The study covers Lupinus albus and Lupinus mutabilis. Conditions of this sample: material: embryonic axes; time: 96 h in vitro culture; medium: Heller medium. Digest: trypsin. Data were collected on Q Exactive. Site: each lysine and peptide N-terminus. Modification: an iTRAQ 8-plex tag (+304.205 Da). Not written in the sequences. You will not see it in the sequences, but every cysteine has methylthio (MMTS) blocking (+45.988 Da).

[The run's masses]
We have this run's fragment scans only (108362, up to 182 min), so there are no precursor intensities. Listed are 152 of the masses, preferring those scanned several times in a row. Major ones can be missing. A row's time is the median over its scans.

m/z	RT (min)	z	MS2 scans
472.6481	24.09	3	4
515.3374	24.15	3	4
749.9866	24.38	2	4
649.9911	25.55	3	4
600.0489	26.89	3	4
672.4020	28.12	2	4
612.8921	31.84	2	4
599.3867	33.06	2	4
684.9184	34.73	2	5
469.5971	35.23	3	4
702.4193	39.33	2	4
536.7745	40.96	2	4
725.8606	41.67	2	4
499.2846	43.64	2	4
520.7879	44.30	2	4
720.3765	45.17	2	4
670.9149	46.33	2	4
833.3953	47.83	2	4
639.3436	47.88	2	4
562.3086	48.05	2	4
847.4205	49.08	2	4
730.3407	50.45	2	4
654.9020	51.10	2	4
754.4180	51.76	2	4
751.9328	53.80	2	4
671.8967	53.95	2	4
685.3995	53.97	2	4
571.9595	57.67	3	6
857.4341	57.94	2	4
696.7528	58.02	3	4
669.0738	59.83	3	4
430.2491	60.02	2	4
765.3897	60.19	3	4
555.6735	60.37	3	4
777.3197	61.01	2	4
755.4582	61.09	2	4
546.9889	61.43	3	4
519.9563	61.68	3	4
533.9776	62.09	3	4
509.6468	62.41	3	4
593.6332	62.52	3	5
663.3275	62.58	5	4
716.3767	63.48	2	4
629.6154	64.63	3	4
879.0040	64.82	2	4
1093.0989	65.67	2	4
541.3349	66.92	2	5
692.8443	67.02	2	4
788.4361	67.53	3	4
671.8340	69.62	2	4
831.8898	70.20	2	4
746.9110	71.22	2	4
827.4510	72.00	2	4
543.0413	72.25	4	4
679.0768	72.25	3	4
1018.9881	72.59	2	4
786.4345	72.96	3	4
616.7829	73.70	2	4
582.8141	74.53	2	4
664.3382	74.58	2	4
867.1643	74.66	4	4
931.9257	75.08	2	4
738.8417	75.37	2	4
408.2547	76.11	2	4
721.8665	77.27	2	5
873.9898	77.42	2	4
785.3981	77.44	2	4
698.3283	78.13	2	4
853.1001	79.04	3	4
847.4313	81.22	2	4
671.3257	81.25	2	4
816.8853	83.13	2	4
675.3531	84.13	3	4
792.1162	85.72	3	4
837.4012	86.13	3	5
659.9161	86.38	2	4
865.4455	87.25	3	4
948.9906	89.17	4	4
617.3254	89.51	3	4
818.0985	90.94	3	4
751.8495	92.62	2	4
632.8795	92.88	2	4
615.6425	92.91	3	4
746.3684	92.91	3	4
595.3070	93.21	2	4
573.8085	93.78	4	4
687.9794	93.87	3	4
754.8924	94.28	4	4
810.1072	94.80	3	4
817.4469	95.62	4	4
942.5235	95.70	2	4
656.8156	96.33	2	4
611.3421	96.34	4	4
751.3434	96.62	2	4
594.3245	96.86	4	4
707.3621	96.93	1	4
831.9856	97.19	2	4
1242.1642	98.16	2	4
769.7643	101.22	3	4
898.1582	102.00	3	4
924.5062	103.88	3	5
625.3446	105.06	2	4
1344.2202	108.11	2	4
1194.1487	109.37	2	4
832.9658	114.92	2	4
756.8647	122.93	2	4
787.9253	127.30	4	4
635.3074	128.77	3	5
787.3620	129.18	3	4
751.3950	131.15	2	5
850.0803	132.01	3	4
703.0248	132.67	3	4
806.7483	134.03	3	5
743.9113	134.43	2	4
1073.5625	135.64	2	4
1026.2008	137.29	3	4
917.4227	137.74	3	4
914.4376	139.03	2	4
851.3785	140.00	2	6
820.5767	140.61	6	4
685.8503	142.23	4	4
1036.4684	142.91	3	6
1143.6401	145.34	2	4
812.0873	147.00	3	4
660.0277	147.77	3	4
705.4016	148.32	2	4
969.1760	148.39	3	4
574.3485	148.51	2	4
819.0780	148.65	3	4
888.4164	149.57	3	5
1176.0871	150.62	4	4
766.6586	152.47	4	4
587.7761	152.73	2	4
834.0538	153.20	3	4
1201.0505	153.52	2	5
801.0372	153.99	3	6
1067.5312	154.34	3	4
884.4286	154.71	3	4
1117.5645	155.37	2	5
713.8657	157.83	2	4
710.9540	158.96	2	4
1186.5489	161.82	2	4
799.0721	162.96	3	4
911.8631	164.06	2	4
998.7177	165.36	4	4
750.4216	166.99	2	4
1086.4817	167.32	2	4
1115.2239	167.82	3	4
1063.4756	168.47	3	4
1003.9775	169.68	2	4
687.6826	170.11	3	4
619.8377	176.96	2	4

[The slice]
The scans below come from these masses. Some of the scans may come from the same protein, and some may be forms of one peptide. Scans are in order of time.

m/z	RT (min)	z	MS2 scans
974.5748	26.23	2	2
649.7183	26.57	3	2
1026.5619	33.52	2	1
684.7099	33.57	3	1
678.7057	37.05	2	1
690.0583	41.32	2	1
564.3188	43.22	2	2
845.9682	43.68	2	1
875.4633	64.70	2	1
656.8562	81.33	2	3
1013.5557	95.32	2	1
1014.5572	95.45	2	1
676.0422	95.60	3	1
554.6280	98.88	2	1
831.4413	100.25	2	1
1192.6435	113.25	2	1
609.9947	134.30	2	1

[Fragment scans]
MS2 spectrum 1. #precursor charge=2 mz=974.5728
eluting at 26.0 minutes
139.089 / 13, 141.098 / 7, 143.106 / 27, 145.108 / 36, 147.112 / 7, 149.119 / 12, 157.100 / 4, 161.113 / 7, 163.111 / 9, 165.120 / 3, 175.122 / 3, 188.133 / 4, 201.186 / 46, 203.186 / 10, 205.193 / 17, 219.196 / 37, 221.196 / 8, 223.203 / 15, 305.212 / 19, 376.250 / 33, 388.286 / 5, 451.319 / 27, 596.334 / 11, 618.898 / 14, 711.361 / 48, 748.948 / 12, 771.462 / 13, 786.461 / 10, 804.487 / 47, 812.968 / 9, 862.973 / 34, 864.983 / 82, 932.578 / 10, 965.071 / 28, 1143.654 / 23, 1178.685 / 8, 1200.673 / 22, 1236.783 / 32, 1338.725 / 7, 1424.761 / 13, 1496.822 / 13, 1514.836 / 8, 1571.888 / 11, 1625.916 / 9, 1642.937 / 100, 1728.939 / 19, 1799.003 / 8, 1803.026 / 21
Marked peaks:
451.319,y1
804.487,y5
1236.783,y6
618.898,y6^2
1571.888,y9
786.461,y9^2
376.250,b1
596.334,b3
711.361,b4
1143.654,b5
1496.822,b9
748.948,y8-H2O^2
965.071,precursor-H2O^2
305.212,intact tag
Rank 1: AGYDKPGAQK as its M+1 isotope - 98%
Protein: glycerophosphodiester phosphodiesterase (Lalb_Chr10g0107241, A0A6A4PYG1, Lupinus albus)

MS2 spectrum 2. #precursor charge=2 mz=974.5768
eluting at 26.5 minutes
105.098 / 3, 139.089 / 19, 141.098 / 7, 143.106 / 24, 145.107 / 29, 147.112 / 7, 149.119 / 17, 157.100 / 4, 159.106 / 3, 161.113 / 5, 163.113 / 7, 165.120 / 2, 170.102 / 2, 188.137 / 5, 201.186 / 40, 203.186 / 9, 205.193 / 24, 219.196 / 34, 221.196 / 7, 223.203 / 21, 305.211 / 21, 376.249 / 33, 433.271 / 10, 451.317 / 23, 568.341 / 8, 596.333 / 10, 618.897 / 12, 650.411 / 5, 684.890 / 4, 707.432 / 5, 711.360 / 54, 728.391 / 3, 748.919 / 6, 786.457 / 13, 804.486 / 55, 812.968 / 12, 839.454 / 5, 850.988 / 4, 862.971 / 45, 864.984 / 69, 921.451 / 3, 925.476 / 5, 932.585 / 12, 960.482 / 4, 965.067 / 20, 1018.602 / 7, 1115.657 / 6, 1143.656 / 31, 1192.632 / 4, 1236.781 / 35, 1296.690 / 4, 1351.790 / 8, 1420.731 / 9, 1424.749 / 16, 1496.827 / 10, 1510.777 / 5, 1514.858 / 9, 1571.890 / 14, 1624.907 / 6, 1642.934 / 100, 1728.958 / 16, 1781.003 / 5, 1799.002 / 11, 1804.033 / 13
Marked peaks:
451.317,y1
650.411,y3
707.432,y4
804.486,y5
1236.781,y6
618.897,y6^2
1571.890,y9
786.457,y9^2
376.249,b1
433.271,b2
596.333,b3
711.360,b4
1143.656,b5
684.890,b8^2
1496.827,b9
748.919,b9^2
568.341,a3
1115.657,a5
965.067,precursor-H2O^2
305.211,intact tag
Rank 1: AGYDKPGAQK as its M+1 isotope - 99%
Protein: glycerophosphodiester phosphodiesterase (Lalb_Chr10g0107241, A0A6A4PYG1, Lupinus albus)

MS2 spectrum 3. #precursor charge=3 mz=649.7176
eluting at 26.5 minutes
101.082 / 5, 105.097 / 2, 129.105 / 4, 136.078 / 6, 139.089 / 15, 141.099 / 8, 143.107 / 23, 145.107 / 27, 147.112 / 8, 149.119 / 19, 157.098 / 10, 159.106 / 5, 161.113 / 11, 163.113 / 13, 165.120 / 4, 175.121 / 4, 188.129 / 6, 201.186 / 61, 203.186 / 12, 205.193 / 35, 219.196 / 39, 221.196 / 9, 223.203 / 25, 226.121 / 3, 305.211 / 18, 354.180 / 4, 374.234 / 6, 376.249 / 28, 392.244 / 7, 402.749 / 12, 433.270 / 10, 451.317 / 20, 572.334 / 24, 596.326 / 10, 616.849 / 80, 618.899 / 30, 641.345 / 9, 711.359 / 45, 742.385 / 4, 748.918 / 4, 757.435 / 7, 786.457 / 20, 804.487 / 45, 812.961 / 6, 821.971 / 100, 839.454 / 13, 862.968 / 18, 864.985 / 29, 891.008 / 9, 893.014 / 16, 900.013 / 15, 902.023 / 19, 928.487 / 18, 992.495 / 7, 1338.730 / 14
Marked peaks:
451.317,y1
804.487,y5
402.749,y5^2
618.899,y6^2
786.457,y9^2
376.249,b1
433.270,b2
711.359,b4
572.334,b5^2
748.918,b9^2
305.211,intact tag
Rank 1: AGYDKPGAQK - 99%
Protein: glycerophosphodiester phosphodiesterase (Lalb_Chr10g0107241, A0A6A4PYG1, Lupinus albus)

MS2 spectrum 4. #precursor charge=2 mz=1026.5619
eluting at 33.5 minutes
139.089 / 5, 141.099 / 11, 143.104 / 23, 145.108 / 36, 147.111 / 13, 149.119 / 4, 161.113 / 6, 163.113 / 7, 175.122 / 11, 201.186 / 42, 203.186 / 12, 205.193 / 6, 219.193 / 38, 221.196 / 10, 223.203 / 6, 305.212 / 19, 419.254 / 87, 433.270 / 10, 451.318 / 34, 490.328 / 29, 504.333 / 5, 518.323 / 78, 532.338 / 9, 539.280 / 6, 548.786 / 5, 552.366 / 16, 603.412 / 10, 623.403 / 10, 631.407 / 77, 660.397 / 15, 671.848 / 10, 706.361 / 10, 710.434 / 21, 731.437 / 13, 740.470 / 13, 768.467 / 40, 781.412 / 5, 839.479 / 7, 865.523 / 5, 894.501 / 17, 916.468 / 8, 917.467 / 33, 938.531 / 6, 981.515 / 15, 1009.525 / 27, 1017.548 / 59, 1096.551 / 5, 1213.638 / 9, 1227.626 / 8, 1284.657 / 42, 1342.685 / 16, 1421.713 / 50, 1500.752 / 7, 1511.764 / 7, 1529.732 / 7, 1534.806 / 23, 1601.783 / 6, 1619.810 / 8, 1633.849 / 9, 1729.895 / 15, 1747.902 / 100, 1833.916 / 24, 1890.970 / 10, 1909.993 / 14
Marked peaks:
451.318,y1
552.366,y2
623.403,y3
710.434,y4
839.479,y5
1227.626,y9
1284.657,y10
1421.713,y11
1534.806,y12
1633.849,y13
419.254,b1
518.323,b2
631.407,b3
768.467,b4
1213.638,b9
1342.685,b10
671.848,b10^2
1500.752,b12
1601.783,b13
894.501,b6-H2O
1009.525,b7-H2O
548.786,b8-H2O^2
706.361,b11-H2O^2
490.328,a2
603.412,a3
740.470,a4
1017.548,precursor-H2O^2
305.212,intact tag
Rank 1: NVIHGSDSVESATK - 99%
Protein: Nucleoside diphosphate kinase (Lalb_Chr07g0195341, A0A6A4QD66, Lupinus albus)

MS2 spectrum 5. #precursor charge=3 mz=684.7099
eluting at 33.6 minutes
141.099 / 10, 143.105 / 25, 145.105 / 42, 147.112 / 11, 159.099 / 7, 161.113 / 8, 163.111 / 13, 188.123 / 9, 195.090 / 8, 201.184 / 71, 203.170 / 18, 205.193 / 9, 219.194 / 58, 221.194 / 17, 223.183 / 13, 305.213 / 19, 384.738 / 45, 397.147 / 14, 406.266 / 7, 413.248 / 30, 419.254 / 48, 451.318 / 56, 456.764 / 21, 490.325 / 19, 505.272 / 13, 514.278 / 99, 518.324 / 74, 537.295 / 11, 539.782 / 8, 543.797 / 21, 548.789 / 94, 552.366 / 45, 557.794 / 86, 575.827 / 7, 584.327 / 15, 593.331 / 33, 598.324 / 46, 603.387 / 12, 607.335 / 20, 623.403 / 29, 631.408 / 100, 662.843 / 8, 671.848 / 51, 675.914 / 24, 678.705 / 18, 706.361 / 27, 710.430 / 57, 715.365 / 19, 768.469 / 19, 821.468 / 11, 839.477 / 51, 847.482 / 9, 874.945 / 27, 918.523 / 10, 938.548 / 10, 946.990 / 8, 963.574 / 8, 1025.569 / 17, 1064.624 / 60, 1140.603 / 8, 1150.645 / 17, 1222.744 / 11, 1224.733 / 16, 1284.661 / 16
Same neutral mass as scan 4, in a different charge state and at about the same time. Recurring here: that scan's b4, b10^2, y1, y2, y3, y4, y5 and y10.
Marked peaks:
451.318,y1
552.366,y2
623.403,y3
710.430,y4
839.477,y5
938.548,y6
1025.569,y7
1140.603,y8
1284.661,y10
419.254,b1
518.324,b2
631.408,b3
768.469,b4
384.738,b4^2
413.248,b5^2
456.764,b6^2
514.278,b7^2
557.794,b8^2
671.848,b10^2
715.365,b11^2
821.468,y5-H2O
505.272,b7-H2O^2
548.789,b8-H2O^2
598.324,b9-H2O^2
662.843,b10-H2O^2
706.361,b11-H2O^2
490.325,a2
678.705,precursor-H2O^3
397.147,int HGSD
305.213,intact tag
Rank 1: NVIHGSDSVESATK - 99%
Protein: Nucleoside diphosphate kinase (Lalb_Chr07g0195341, A0A6A4QD66, Lupinus albus)

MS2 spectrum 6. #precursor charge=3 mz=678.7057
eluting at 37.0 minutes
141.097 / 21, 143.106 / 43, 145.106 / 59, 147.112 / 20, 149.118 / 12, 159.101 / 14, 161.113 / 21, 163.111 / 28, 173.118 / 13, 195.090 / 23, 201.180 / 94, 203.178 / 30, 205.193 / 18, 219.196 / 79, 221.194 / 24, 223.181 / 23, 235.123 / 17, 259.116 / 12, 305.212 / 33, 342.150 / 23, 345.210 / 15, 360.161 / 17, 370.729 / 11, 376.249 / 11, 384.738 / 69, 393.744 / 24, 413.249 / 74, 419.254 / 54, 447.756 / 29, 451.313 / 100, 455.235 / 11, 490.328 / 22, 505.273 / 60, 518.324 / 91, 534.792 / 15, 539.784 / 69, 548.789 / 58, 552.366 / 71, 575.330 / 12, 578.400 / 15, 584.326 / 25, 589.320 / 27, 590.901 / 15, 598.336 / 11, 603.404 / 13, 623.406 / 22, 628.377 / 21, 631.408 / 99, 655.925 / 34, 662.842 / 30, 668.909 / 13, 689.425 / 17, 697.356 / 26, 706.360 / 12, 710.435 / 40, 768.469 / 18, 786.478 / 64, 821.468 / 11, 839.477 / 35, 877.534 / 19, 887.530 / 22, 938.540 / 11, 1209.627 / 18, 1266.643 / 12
Against scan 5, the neutral mass is about 18.01 Da lighter. The peaks in common include that scan's b4^2, b5^2, y1, y2, y3, y4, y5 and y6. Shifted by that mass, divided by the ion's charge: scan 5's b6^2 to 447.756, b7^2 to 505.273, b8^2 to 548.789, b10^2 to 662.842, b11^2 to 706.360.
Marked peaks:
451.313,y1
552.366,y2
623.406,y3
710.435,y4
839.477,y5
938.540,y6
1209.627,y9
1266.643,y10
419.254,b1
518.324,b2
631.408,b3
768.469,b4
384.738,b4^2
413.249,b5^2
447.756,b6^2
505.273,b7^2
548.789,b8^2
662.842,b10^2
706.360,b11^2
821.468,y5-H2O
539.784,b8-H2O^2
589.320,b9-H2O^2
697.356,b11-H2O^2
490.328,a2
603.404,a3
305.212,intact tag
Rank 1: NVIHGS[Dehydrated]DSVESATK - 80% or NVIHGSD[Dehydrated]SVESATK - 5%
The site of the modification is ambiguous.
Protein: Nucleoside diphosphate kinase (Lalb_Chr07g0195341, A0A6A4QD66, Lupinus albus)

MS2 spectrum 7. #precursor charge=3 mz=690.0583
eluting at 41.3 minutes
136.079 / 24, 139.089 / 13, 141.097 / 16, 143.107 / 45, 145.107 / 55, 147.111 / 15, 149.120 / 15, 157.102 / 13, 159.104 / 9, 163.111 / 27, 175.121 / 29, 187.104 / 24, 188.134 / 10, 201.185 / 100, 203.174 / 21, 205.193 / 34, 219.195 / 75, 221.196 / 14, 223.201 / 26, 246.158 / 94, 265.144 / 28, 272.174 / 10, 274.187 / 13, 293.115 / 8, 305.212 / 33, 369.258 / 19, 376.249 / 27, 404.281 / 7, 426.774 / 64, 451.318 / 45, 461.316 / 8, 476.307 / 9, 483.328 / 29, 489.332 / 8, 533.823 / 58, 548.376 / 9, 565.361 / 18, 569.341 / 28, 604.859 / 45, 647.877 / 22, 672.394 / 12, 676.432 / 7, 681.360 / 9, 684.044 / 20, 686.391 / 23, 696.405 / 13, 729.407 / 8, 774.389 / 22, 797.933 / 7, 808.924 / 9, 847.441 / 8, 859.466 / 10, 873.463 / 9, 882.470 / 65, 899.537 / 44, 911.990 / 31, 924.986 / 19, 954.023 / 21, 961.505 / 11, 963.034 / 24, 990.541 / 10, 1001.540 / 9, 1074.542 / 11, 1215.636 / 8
Marked peaks:
451.318,y1
565.361,y2
696.405,y3
859.466,y4
1001.540,y6
1215.636,y8
369.258,b1^2
426.774,b2^2
476.307,b3^2
533.823,b4^2
569.341,b5^2
604.859,b6^2
686.391,b7^2
305.212,intact tag
Rank 1: KDVDAAYMNK as its M+1 isotope - 99%
Protein: Keratin, type II cytoskeletal 5 (KRT5, P13647, Homo sapiens) (or a close relative), a common contaminant

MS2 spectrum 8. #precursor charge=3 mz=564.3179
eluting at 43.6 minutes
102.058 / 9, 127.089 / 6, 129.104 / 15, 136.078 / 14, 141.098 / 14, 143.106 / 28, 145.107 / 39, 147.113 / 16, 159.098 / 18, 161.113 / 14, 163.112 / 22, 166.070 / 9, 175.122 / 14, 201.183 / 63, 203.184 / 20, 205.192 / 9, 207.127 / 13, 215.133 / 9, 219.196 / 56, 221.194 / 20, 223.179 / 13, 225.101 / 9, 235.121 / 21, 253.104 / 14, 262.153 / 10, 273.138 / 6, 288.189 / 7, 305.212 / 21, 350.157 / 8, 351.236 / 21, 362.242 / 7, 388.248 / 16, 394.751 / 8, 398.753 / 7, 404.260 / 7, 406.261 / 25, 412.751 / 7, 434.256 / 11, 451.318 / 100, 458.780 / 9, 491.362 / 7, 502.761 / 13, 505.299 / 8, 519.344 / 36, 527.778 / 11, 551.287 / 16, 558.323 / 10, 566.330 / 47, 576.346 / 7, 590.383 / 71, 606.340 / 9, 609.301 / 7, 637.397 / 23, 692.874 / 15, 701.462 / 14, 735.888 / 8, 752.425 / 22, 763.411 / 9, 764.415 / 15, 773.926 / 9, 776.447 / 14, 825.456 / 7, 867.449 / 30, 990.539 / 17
Marked peaks:
451.318,y1
637.397,y2
752.425,y3
867.449,y4
502.761,y5^2
551.287,y6^2
406.261,b1
519.344,b2
590.383,b3
412.751,b5^2
527.778,b7^2
305.212,intact tag
Rank 1: TIAPHN[Deamidated]DWK - 99%
Protein: Putative tetratricopeptide-like helical domain-containing protein (Lalb_Chr21g0311621, A0A6A4NQK5, Lupinus albus)

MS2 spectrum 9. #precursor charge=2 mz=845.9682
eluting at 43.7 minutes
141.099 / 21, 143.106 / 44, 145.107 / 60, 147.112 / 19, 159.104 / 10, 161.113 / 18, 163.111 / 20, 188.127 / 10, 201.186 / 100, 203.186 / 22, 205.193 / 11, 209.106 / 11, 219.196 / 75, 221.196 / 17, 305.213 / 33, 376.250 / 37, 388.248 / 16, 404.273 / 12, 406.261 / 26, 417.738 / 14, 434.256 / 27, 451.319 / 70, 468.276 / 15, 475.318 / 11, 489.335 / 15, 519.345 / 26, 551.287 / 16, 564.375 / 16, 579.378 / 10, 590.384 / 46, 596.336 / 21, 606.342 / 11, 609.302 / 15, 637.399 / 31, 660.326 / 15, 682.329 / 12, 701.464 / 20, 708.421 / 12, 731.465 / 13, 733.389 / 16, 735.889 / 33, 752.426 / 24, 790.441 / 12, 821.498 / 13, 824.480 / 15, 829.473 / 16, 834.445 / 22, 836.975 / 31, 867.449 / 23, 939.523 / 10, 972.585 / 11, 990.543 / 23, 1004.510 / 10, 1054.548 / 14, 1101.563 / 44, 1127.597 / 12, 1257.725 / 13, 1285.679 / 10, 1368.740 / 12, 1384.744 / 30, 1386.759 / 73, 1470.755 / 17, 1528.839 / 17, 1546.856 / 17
The same neutral mass as scan 8, in a different charge state and at about the same time. Shared peaks include that scan's b1, b2, b3, y1, y2, y3, y4 and y6^2.
Marked peaks:
451.319,y1
637.399,y2
752.426,y3
867.449,y4
1004.510,y5
1101.563,y6
551.287,y6^2
1285.679,y8
406.261,b1
519.345,b2
590.384,b3
939.523,b6
1054.548,b7
836.975,precursor-H2O^2
305.213,intact tag
Rank 1: TIAPHN[Deamidated]DWK - 99%
Protein: Putative tetratricopeptide-like helical domain-containing protein (Lalb_Chr21g0311621, A0A6A4NQK5, Lupinus albus)

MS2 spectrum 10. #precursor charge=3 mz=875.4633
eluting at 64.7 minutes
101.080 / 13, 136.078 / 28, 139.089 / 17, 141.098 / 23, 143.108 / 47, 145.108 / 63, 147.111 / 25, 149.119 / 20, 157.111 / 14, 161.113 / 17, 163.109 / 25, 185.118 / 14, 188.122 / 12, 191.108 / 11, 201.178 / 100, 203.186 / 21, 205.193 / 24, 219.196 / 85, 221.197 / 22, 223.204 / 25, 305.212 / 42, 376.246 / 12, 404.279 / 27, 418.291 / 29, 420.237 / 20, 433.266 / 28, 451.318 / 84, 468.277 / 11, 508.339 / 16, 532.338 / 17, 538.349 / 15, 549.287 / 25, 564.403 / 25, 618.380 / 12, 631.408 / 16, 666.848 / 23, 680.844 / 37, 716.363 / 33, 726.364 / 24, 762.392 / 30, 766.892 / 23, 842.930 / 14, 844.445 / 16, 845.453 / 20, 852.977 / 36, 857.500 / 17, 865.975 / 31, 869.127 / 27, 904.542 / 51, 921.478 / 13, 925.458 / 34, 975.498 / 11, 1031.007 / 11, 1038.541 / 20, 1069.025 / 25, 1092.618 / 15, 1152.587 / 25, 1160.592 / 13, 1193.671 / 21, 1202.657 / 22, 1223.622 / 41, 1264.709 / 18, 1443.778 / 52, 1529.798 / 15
Marked peaks:
451.318,y1
564.403,y2
904.542,y6
1092.618,y8
1193.671,y9
1264.709,y10
549.287,b2
762.392,b4
925.458,b5
1038.541,b6
1152.587,b7
1223.622,b8
680.844,b9^2
716.363,b10^2
766.892,b11^2
136.078,Imm-Y
305.212,intact tag
Rank 1: EDVNYINAHATSTPAGDLK - 98%
Protein: 3-oxoacyl-[acyl-carrier-protein] synthase I, chloroplastic (LLUT_LOCUS26548, A0AAV1XV22, Lupinus luteus)

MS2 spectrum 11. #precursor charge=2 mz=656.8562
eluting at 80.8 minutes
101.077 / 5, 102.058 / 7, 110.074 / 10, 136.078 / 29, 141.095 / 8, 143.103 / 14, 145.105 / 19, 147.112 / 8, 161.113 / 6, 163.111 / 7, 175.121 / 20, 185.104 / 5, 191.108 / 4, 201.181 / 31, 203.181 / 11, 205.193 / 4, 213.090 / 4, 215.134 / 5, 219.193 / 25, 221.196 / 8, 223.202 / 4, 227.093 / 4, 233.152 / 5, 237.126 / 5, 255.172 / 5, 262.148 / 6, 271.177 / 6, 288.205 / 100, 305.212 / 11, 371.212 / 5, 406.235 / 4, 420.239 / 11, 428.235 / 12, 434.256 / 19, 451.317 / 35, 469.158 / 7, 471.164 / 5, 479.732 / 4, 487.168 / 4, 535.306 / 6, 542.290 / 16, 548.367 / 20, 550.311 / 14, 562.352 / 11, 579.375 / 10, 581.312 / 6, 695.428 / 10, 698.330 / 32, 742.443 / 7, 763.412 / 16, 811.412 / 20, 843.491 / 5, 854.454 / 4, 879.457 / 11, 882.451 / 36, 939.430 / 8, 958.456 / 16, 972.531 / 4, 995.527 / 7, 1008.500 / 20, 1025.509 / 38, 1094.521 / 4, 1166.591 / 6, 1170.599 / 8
Marked peaks:
175.121,y1
288.205,y2
879.457,y7
434.256,b1
535.306,b2
763.412,b4
1025.509,b6
271.177,y2-NH3
305.212,intact tag
Rank 1: ETLDFDIR - 90%
Protein: Putative Heat shock protein Hsp90 family (Lalb_Chr04g0247281, A0A6A4QM73, Lupinus albus)

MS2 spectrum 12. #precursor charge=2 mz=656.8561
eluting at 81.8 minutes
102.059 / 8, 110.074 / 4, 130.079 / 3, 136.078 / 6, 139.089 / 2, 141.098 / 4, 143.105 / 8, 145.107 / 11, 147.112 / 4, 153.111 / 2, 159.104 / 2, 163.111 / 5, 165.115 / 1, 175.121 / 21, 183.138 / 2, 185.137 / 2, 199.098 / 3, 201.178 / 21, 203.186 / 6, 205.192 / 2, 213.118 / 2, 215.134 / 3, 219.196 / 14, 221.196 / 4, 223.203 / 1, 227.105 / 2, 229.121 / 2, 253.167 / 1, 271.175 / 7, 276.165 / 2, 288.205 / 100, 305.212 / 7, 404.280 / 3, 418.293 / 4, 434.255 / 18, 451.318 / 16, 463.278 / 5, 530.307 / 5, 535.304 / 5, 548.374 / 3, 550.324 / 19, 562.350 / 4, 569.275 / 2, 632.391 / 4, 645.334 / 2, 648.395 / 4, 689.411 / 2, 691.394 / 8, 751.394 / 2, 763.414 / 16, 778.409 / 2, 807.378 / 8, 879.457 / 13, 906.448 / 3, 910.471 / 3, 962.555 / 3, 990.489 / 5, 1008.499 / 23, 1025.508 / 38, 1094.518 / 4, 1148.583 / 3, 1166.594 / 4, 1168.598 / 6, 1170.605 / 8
The same precursor as scan 11. The peaks in common include scan 11's b1, b2, b4, b6, y1, y2 and y7.
Marked peaks:
175.121,y1
288.205,y2
778.409,y6
879.457,y7
434.255,b1
535.304,b2
648.395,b3
763.414,b4
1025.508,b6
271.175,y2-NH3
305.212,intact tag
Rank 1: ETLDFDIR - 99%
Protein: Putative Heat shock protein Hsp90 family (Lalb_Chr04g0247281, A0A6A4QM73, Lupinus albus)

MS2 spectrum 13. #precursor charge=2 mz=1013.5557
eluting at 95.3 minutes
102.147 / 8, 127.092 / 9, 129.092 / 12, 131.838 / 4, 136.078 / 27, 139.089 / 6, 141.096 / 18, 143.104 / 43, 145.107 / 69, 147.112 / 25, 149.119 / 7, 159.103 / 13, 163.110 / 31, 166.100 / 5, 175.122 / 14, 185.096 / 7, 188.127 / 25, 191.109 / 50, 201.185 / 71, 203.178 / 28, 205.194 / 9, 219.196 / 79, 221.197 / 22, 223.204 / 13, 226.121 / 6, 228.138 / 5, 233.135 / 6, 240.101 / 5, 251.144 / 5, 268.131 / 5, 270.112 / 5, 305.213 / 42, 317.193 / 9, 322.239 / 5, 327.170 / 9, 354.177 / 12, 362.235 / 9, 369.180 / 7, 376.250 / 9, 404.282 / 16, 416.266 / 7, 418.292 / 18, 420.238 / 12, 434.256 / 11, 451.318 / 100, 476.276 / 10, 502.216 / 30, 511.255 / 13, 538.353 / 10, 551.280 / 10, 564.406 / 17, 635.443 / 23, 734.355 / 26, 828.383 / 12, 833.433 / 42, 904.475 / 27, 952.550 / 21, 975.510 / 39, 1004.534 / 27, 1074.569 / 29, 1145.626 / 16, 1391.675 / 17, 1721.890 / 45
Marked peaks:
451.318,y1
564.406,y2
635.443,y3
952.550,y6
362.235,b1
476.276,b2
734.355,b4
833.433,b5
904.475,b6
975.510,b7
1074.569,b8
1145.626,b9
1391.675,b11
1004.534,precursor-H2O^2
305.213,intact tag
Rank 1: GNEEVAAVAMDAIK - 99%
Protein: Putative 26S proteasome non-ATPase regulatory subunit 5 (Lalb_Chr19g0134061, A0A6A5NGA5, Lupinus albus)

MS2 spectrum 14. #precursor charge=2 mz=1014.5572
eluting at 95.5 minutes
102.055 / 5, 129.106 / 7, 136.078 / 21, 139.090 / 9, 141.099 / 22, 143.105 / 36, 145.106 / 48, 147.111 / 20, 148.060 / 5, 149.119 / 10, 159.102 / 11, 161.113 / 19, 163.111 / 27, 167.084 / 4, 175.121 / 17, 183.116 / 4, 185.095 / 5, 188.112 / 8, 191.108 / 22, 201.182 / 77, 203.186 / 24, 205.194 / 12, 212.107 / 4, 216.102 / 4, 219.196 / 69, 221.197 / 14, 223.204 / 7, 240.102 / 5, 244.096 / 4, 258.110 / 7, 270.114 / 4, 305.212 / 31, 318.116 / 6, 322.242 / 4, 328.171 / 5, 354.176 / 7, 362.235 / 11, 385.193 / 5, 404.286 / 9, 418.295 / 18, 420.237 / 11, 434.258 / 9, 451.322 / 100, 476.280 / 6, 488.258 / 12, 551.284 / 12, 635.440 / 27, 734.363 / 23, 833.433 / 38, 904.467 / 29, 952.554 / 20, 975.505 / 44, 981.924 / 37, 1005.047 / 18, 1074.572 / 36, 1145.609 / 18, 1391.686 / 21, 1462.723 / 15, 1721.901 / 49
Marked peaks:
451.322,y1
635.440,y3
952.554,y6
362.235,b1
476.280,b2
734.363,b4
833.433,b5
904.467,b6
975.505,b7
1074.572,b8
1145.609,b9
1391.686,b11
1462.723,b12
1005.047,precursor-NH3^2
318.116,int AMD
102.055,Imm-E
305.212,intact tag
Rank 1: GNEEVAAVAMDAIK as its M+2 isotope - 99%
Protein: Putative 26S proteasome non-ATPase regulatory subunit 5 (Lalb_Chr19g0134061, A0A6A5NGA5, Lupinus albus)

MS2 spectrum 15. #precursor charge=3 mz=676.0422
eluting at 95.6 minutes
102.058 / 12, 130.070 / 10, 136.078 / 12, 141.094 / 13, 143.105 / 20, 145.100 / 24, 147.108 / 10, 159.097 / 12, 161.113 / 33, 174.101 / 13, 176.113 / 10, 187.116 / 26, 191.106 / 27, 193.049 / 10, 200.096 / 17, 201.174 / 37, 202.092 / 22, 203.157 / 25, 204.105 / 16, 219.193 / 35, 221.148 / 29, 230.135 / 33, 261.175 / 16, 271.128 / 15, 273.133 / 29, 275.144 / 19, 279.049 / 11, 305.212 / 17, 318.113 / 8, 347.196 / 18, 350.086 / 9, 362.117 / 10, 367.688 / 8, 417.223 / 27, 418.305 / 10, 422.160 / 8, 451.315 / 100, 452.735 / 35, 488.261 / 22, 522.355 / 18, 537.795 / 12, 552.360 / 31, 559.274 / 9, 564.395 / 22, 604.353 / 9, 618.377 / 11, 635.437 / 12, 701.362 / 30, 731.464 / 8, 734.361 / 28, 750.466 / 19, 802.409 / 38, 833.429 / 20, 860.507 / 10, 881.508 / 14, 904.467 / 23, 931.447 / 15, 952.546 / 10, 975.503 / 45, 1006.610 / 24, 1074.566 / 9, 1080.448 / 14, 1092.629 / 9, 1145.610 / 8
The same neutral mass as scan 13, in a different charge state and at about the same time. Recurring here: scan 13's b6, b7, b8, b9, y1, y2, y3 and y6.
Marked peaks:
451.315,y1
564.395,y2
635.437,y3
750.466,y4
881.508,y5
952.546,y6
734.361,b4
833.429,b5
904.467,b6
975.503,b7
1074.566,b8
1145.610,b9
318.113,int AMD
305.212,intact tag
Rank 1: GNEEVAAVAMDAIK - 99%
Protein: Putative 26S proteasome non-ATPase regulatory subunit 5 (Lalb_Chr19g0134061, A0A6A5NGA5, Lupinus albus)

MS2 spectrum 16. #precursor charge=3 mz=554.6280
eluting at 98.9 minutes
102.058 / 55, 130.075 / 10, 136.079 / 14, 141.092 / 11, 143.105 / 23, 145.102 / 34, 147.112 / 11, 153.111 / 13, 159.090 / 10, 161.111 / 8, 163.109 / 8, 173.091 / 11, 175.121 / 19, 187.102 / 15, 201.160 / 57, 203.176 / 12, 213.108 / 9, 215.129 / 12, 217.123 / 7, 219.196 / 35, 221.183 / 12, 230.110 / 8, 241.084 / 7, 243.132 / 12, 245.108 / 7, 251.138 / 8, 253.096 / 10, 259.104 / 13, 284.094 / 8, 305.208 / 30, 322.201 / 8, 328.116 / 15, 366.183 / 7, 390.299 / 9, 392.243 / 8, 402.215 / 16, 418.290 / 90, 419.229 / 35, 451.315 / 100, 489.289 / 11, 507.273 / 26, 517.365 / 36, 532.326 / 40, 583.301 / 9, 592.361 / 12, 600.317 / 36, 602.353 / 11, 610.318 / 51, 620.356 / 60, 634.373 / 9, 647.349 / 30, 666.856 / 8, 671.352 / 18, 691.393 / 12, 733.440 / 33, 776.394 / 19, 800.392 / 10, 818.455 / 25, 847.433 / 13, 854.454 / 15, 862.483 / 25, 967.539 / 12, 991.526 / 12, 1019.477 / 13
Marked peaks:
451.315,y1
600.317,y2
671.352,y3
800.392,y4
507.273,b2
620.356,b3
733.440,b4
862.483,b5
991.526,b6
392.243,a1
592.361,a3
Rank 1: DSLLEEACK - 99%
Protein: Putative tetratricopeptide-like helical domain-containing protein (Lalb_Chr21g0311621, A0A6A4NQK5, Lupinus albus)

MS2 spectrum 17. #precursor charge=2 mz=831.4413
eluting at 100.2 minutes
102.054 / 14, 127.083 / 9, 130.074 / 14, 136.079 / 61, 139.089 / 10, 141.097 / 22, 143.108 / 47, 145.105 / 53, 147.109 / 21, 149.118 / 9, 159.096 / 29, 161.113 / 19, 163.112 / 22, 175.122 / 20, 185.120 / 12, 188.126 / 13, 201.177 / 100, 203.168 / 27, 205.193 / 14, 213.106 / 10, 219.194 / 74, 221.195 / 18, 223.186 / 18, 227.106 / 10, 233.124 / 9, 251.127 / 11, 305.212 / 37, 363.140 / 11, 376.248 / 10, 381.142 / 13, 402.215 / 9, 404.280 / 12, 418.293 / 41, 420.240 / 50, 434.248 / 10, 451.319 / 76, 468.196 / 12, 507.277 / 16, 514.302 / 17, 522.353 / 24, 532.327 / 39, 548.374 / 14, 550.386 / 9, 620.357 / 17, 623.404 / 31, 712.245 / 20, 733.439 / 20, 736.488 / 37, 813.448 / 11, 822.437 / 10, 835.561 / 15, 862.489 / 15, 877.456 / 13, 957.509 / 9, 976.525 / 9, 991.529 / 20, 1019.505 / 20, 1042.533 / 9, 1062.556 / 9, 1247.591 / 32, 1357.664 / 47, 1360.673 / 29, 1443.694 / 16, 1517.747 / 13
The same neutral mass as scan 16, in a different charge state. Recurring here: scan 16's b2, b3, b4, b5, b6 and y1.
Marked peaks:
451.319,y1
1042.533,y6
420.240,b1
507.277,b2
620.357,b3
733.439,b4
862.489,b5
991.529,b6
1062.556,b7
822.437,precursor-H2O^2
305.212,intact tag
Rank 1: DSLLEEACK - 99%
Protein: Putative tetratricopeptide-like helical domain-containing protein (Lalb_Chr21g0311621, A0A6A4NQK5, Lupinus albus)

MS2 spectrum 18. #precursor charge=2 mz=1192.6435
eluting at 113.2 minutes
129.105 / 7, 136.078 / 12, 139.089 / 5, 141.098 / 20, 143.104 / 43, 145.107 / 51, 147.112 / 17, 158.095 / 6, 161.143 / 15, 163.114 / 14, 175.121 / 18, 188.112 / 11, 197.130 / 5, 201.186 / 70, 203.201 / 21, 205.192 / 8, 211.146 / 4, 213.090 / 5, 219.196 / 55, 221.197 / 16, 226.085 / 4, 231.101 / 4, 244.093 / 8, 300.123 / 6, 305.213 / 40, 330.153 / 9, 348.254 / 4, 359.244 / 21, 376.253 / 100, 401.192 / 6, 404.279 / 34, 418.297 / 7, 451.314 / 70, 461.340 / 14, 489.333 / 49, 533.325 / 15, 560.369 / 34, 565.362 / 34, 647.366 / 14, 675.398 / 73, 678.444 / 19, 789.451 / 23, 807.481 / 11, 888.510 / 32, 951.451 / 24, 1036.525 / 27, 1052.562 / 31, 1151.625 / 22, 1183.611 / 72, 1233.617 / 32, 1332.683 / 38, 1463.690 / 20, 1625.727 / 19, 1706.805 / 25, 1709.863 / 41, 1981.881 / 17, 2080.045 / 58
Marked peaks:
451.314,y1
565.362,y2
678.444,y3
807.481,y4
1052.562,y6
1151.625,y7
1709.863,y13
376.253,b1
489.333,b2
560.369,b3
675.398,b4
789.451,b6
888.510,b7
1233.617,b10
1332.683,b11
1706.805,b14
348.254,a1
461.340,a2
1183.611,precursor-H2O^2
244.093,int NE
305.213,intact tag
Rank 1: ALADGGVTEDVMNELNK - 90%
Protein: 3-oxoacyl-[acyl-carrier-protein] synthase I, chloroplastic (LLUT_LOCUS26548, A0AAV1XV22, Lupinus luteus)

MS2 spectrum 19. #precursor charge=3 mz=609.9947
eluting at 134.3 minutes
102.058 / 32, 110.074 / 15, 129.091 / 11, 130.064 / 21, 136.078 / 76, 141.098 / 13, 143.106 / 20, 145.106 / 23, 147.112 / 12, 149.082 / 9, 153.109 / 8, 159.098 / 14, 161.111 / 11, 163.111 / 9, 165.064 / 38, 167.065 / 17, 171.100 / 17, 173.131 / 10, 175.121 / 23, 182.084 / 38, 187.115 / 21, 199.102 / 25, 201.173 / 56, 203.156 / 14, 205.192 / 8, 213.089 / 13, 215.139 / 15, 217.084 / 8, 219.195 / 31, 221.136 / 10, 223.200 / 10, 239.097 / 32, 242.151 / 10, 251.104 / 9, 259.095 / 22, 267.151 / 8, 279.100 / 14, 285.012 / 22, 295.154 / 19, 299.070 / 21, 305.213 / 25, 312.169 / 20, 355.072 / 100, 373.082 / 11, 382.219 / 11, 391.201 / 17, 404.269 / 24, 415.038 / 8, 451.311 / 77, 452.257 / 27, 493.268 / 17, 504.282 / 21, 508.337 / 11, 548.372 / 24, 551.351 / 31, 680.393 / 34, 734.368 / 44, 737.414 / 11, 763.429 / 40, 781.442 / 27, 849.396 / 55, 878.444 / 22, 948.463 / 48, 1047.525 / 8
Marked peaks:
175.121,y1
391.201,y3
504.282,y4
734.368,y6
849.396,y7
948.463,y8
1047.525,y9
551.351,b2
680.393,b3
781.442,b4
763.429,b4-H2O
305.213,intact tag
Rank 1: FVETVVDTELSQ[Deamidated]R - 98%
Protein: Putative cytochrome P450 (Lalb_Chr06g0162561, A0A6A4QD83, Lupinus albus)

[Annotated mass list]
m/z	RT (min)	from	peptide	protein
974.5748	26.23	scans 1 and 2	AGYDKPGAQK as its M+1 isotope	glycerophosphodiester phosphodiesterase (A0A6A4PYG1)
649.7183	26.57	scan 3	AGYDKPGAQK	glycerophosphodiester phosphodiesterase (A0A6A4PYG1)
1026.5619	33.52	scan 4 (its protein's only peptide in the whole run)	NVIHGSDSVESATK	Nucleoside diphosphate kinase (A0A6A4QD66) (rests on one peptide)
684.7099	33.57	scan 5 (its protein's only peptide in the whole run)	NVIHGSDSVESATK	Nucleoside diphosphate kinase (A0A6A4QD66) (rests on one peptide)
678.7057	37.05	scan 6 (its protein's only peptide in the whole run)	NVIHGS[Dehydrated]DSVESATK (site uncertain)	Nucleoside diphosphate kinase (A0A6A4QD66) (rests on one peptide)
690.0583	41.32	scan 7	KDVDAAYMNK as its M+1 isotope	KRT5 of Homo sapiens (or a close relative), a contaminant
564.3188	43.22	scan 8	TIAPHN[Deamidated]DWK	Putative tetratricopeptide-like helical domain-containing protein (A0A6A4NQK5)
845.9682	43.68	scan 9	TIAPHN[Deamidated]DWK	Putative tetratricopeptide-like helical domain-containing protein (A0A6A4NQK5)
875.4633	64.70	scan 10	EDVNYINAHATSTPAGDLK	3-oxoacyl-[acyl-carrier-protein] synthase I, chloroplastic (A0AAV1XV22)
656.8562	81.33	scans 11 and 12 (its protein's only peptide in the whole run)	ETLDFDIR	Putative Heat shock protein Hsp90 family (A0A6A4QM73) (rests on one peptide)
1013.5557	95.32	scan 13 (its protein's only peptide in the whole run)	GNEEVAAVAMDAIK	Putative 26S proteasome non-ATPase regulatory subunit 5 (A0A6A5NGA5) (rests on one peptide)
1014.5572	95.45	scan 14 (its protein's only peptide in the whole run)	GNEEVAAVAMDAIK as its M+2 isotope	Putative 26S proteasome non-ATPase regulatory subunit 5 (A0A6A5NGA5) (rests on one peptide)
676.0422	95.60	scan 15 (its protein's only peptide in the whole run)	GNEEVAAVAMDAIK	Putative 26S proteasome non-ATPase regulatory subunit 5 (A0A6A5NGA5) (rests on one peptide)
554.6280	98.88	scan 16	DSLLEEACK	Putative tetratricopeptide-like helical domain-containing protein (A0A6A4NQK5)
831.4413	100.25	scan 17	DSLLEEACK	Putative tetratricopeptide-like helical domain-containing protein (A0A6A4NQK5)
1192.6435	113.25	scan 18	ALADGGVTEDVMNELNK	3-oxoacyl-[acyl-carrier-protein] synthase I, chloroplastic (A0AAV1XV22)
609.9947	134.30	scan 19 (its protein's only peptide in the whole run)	FVETVVDTELSQ[Deamidated]R	Putative cytochrome P450 (A0A6A4QD83) (rests on one peptide)

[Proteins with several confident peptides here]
- Scans 8, 9, 16 and 17: 2 peptides of Putative tetratricopeptide-like helical domain-containing protein (Lalb_Chr21g0311621, A0A6A4NQK5, Lupinus albus). These scans cover residues 251-259 and 445-453 of its 565 residues.
- Scans 10 and 18: 2 peptides of 3-oxoacyl-[acyl-carrier-protein] synthase I, chloroplastic (LLUT_LOCUS26548, A0AAV1XV22, Lupinus luteus). These scans cover residues 195-211 and 408-426 of its 525 residues.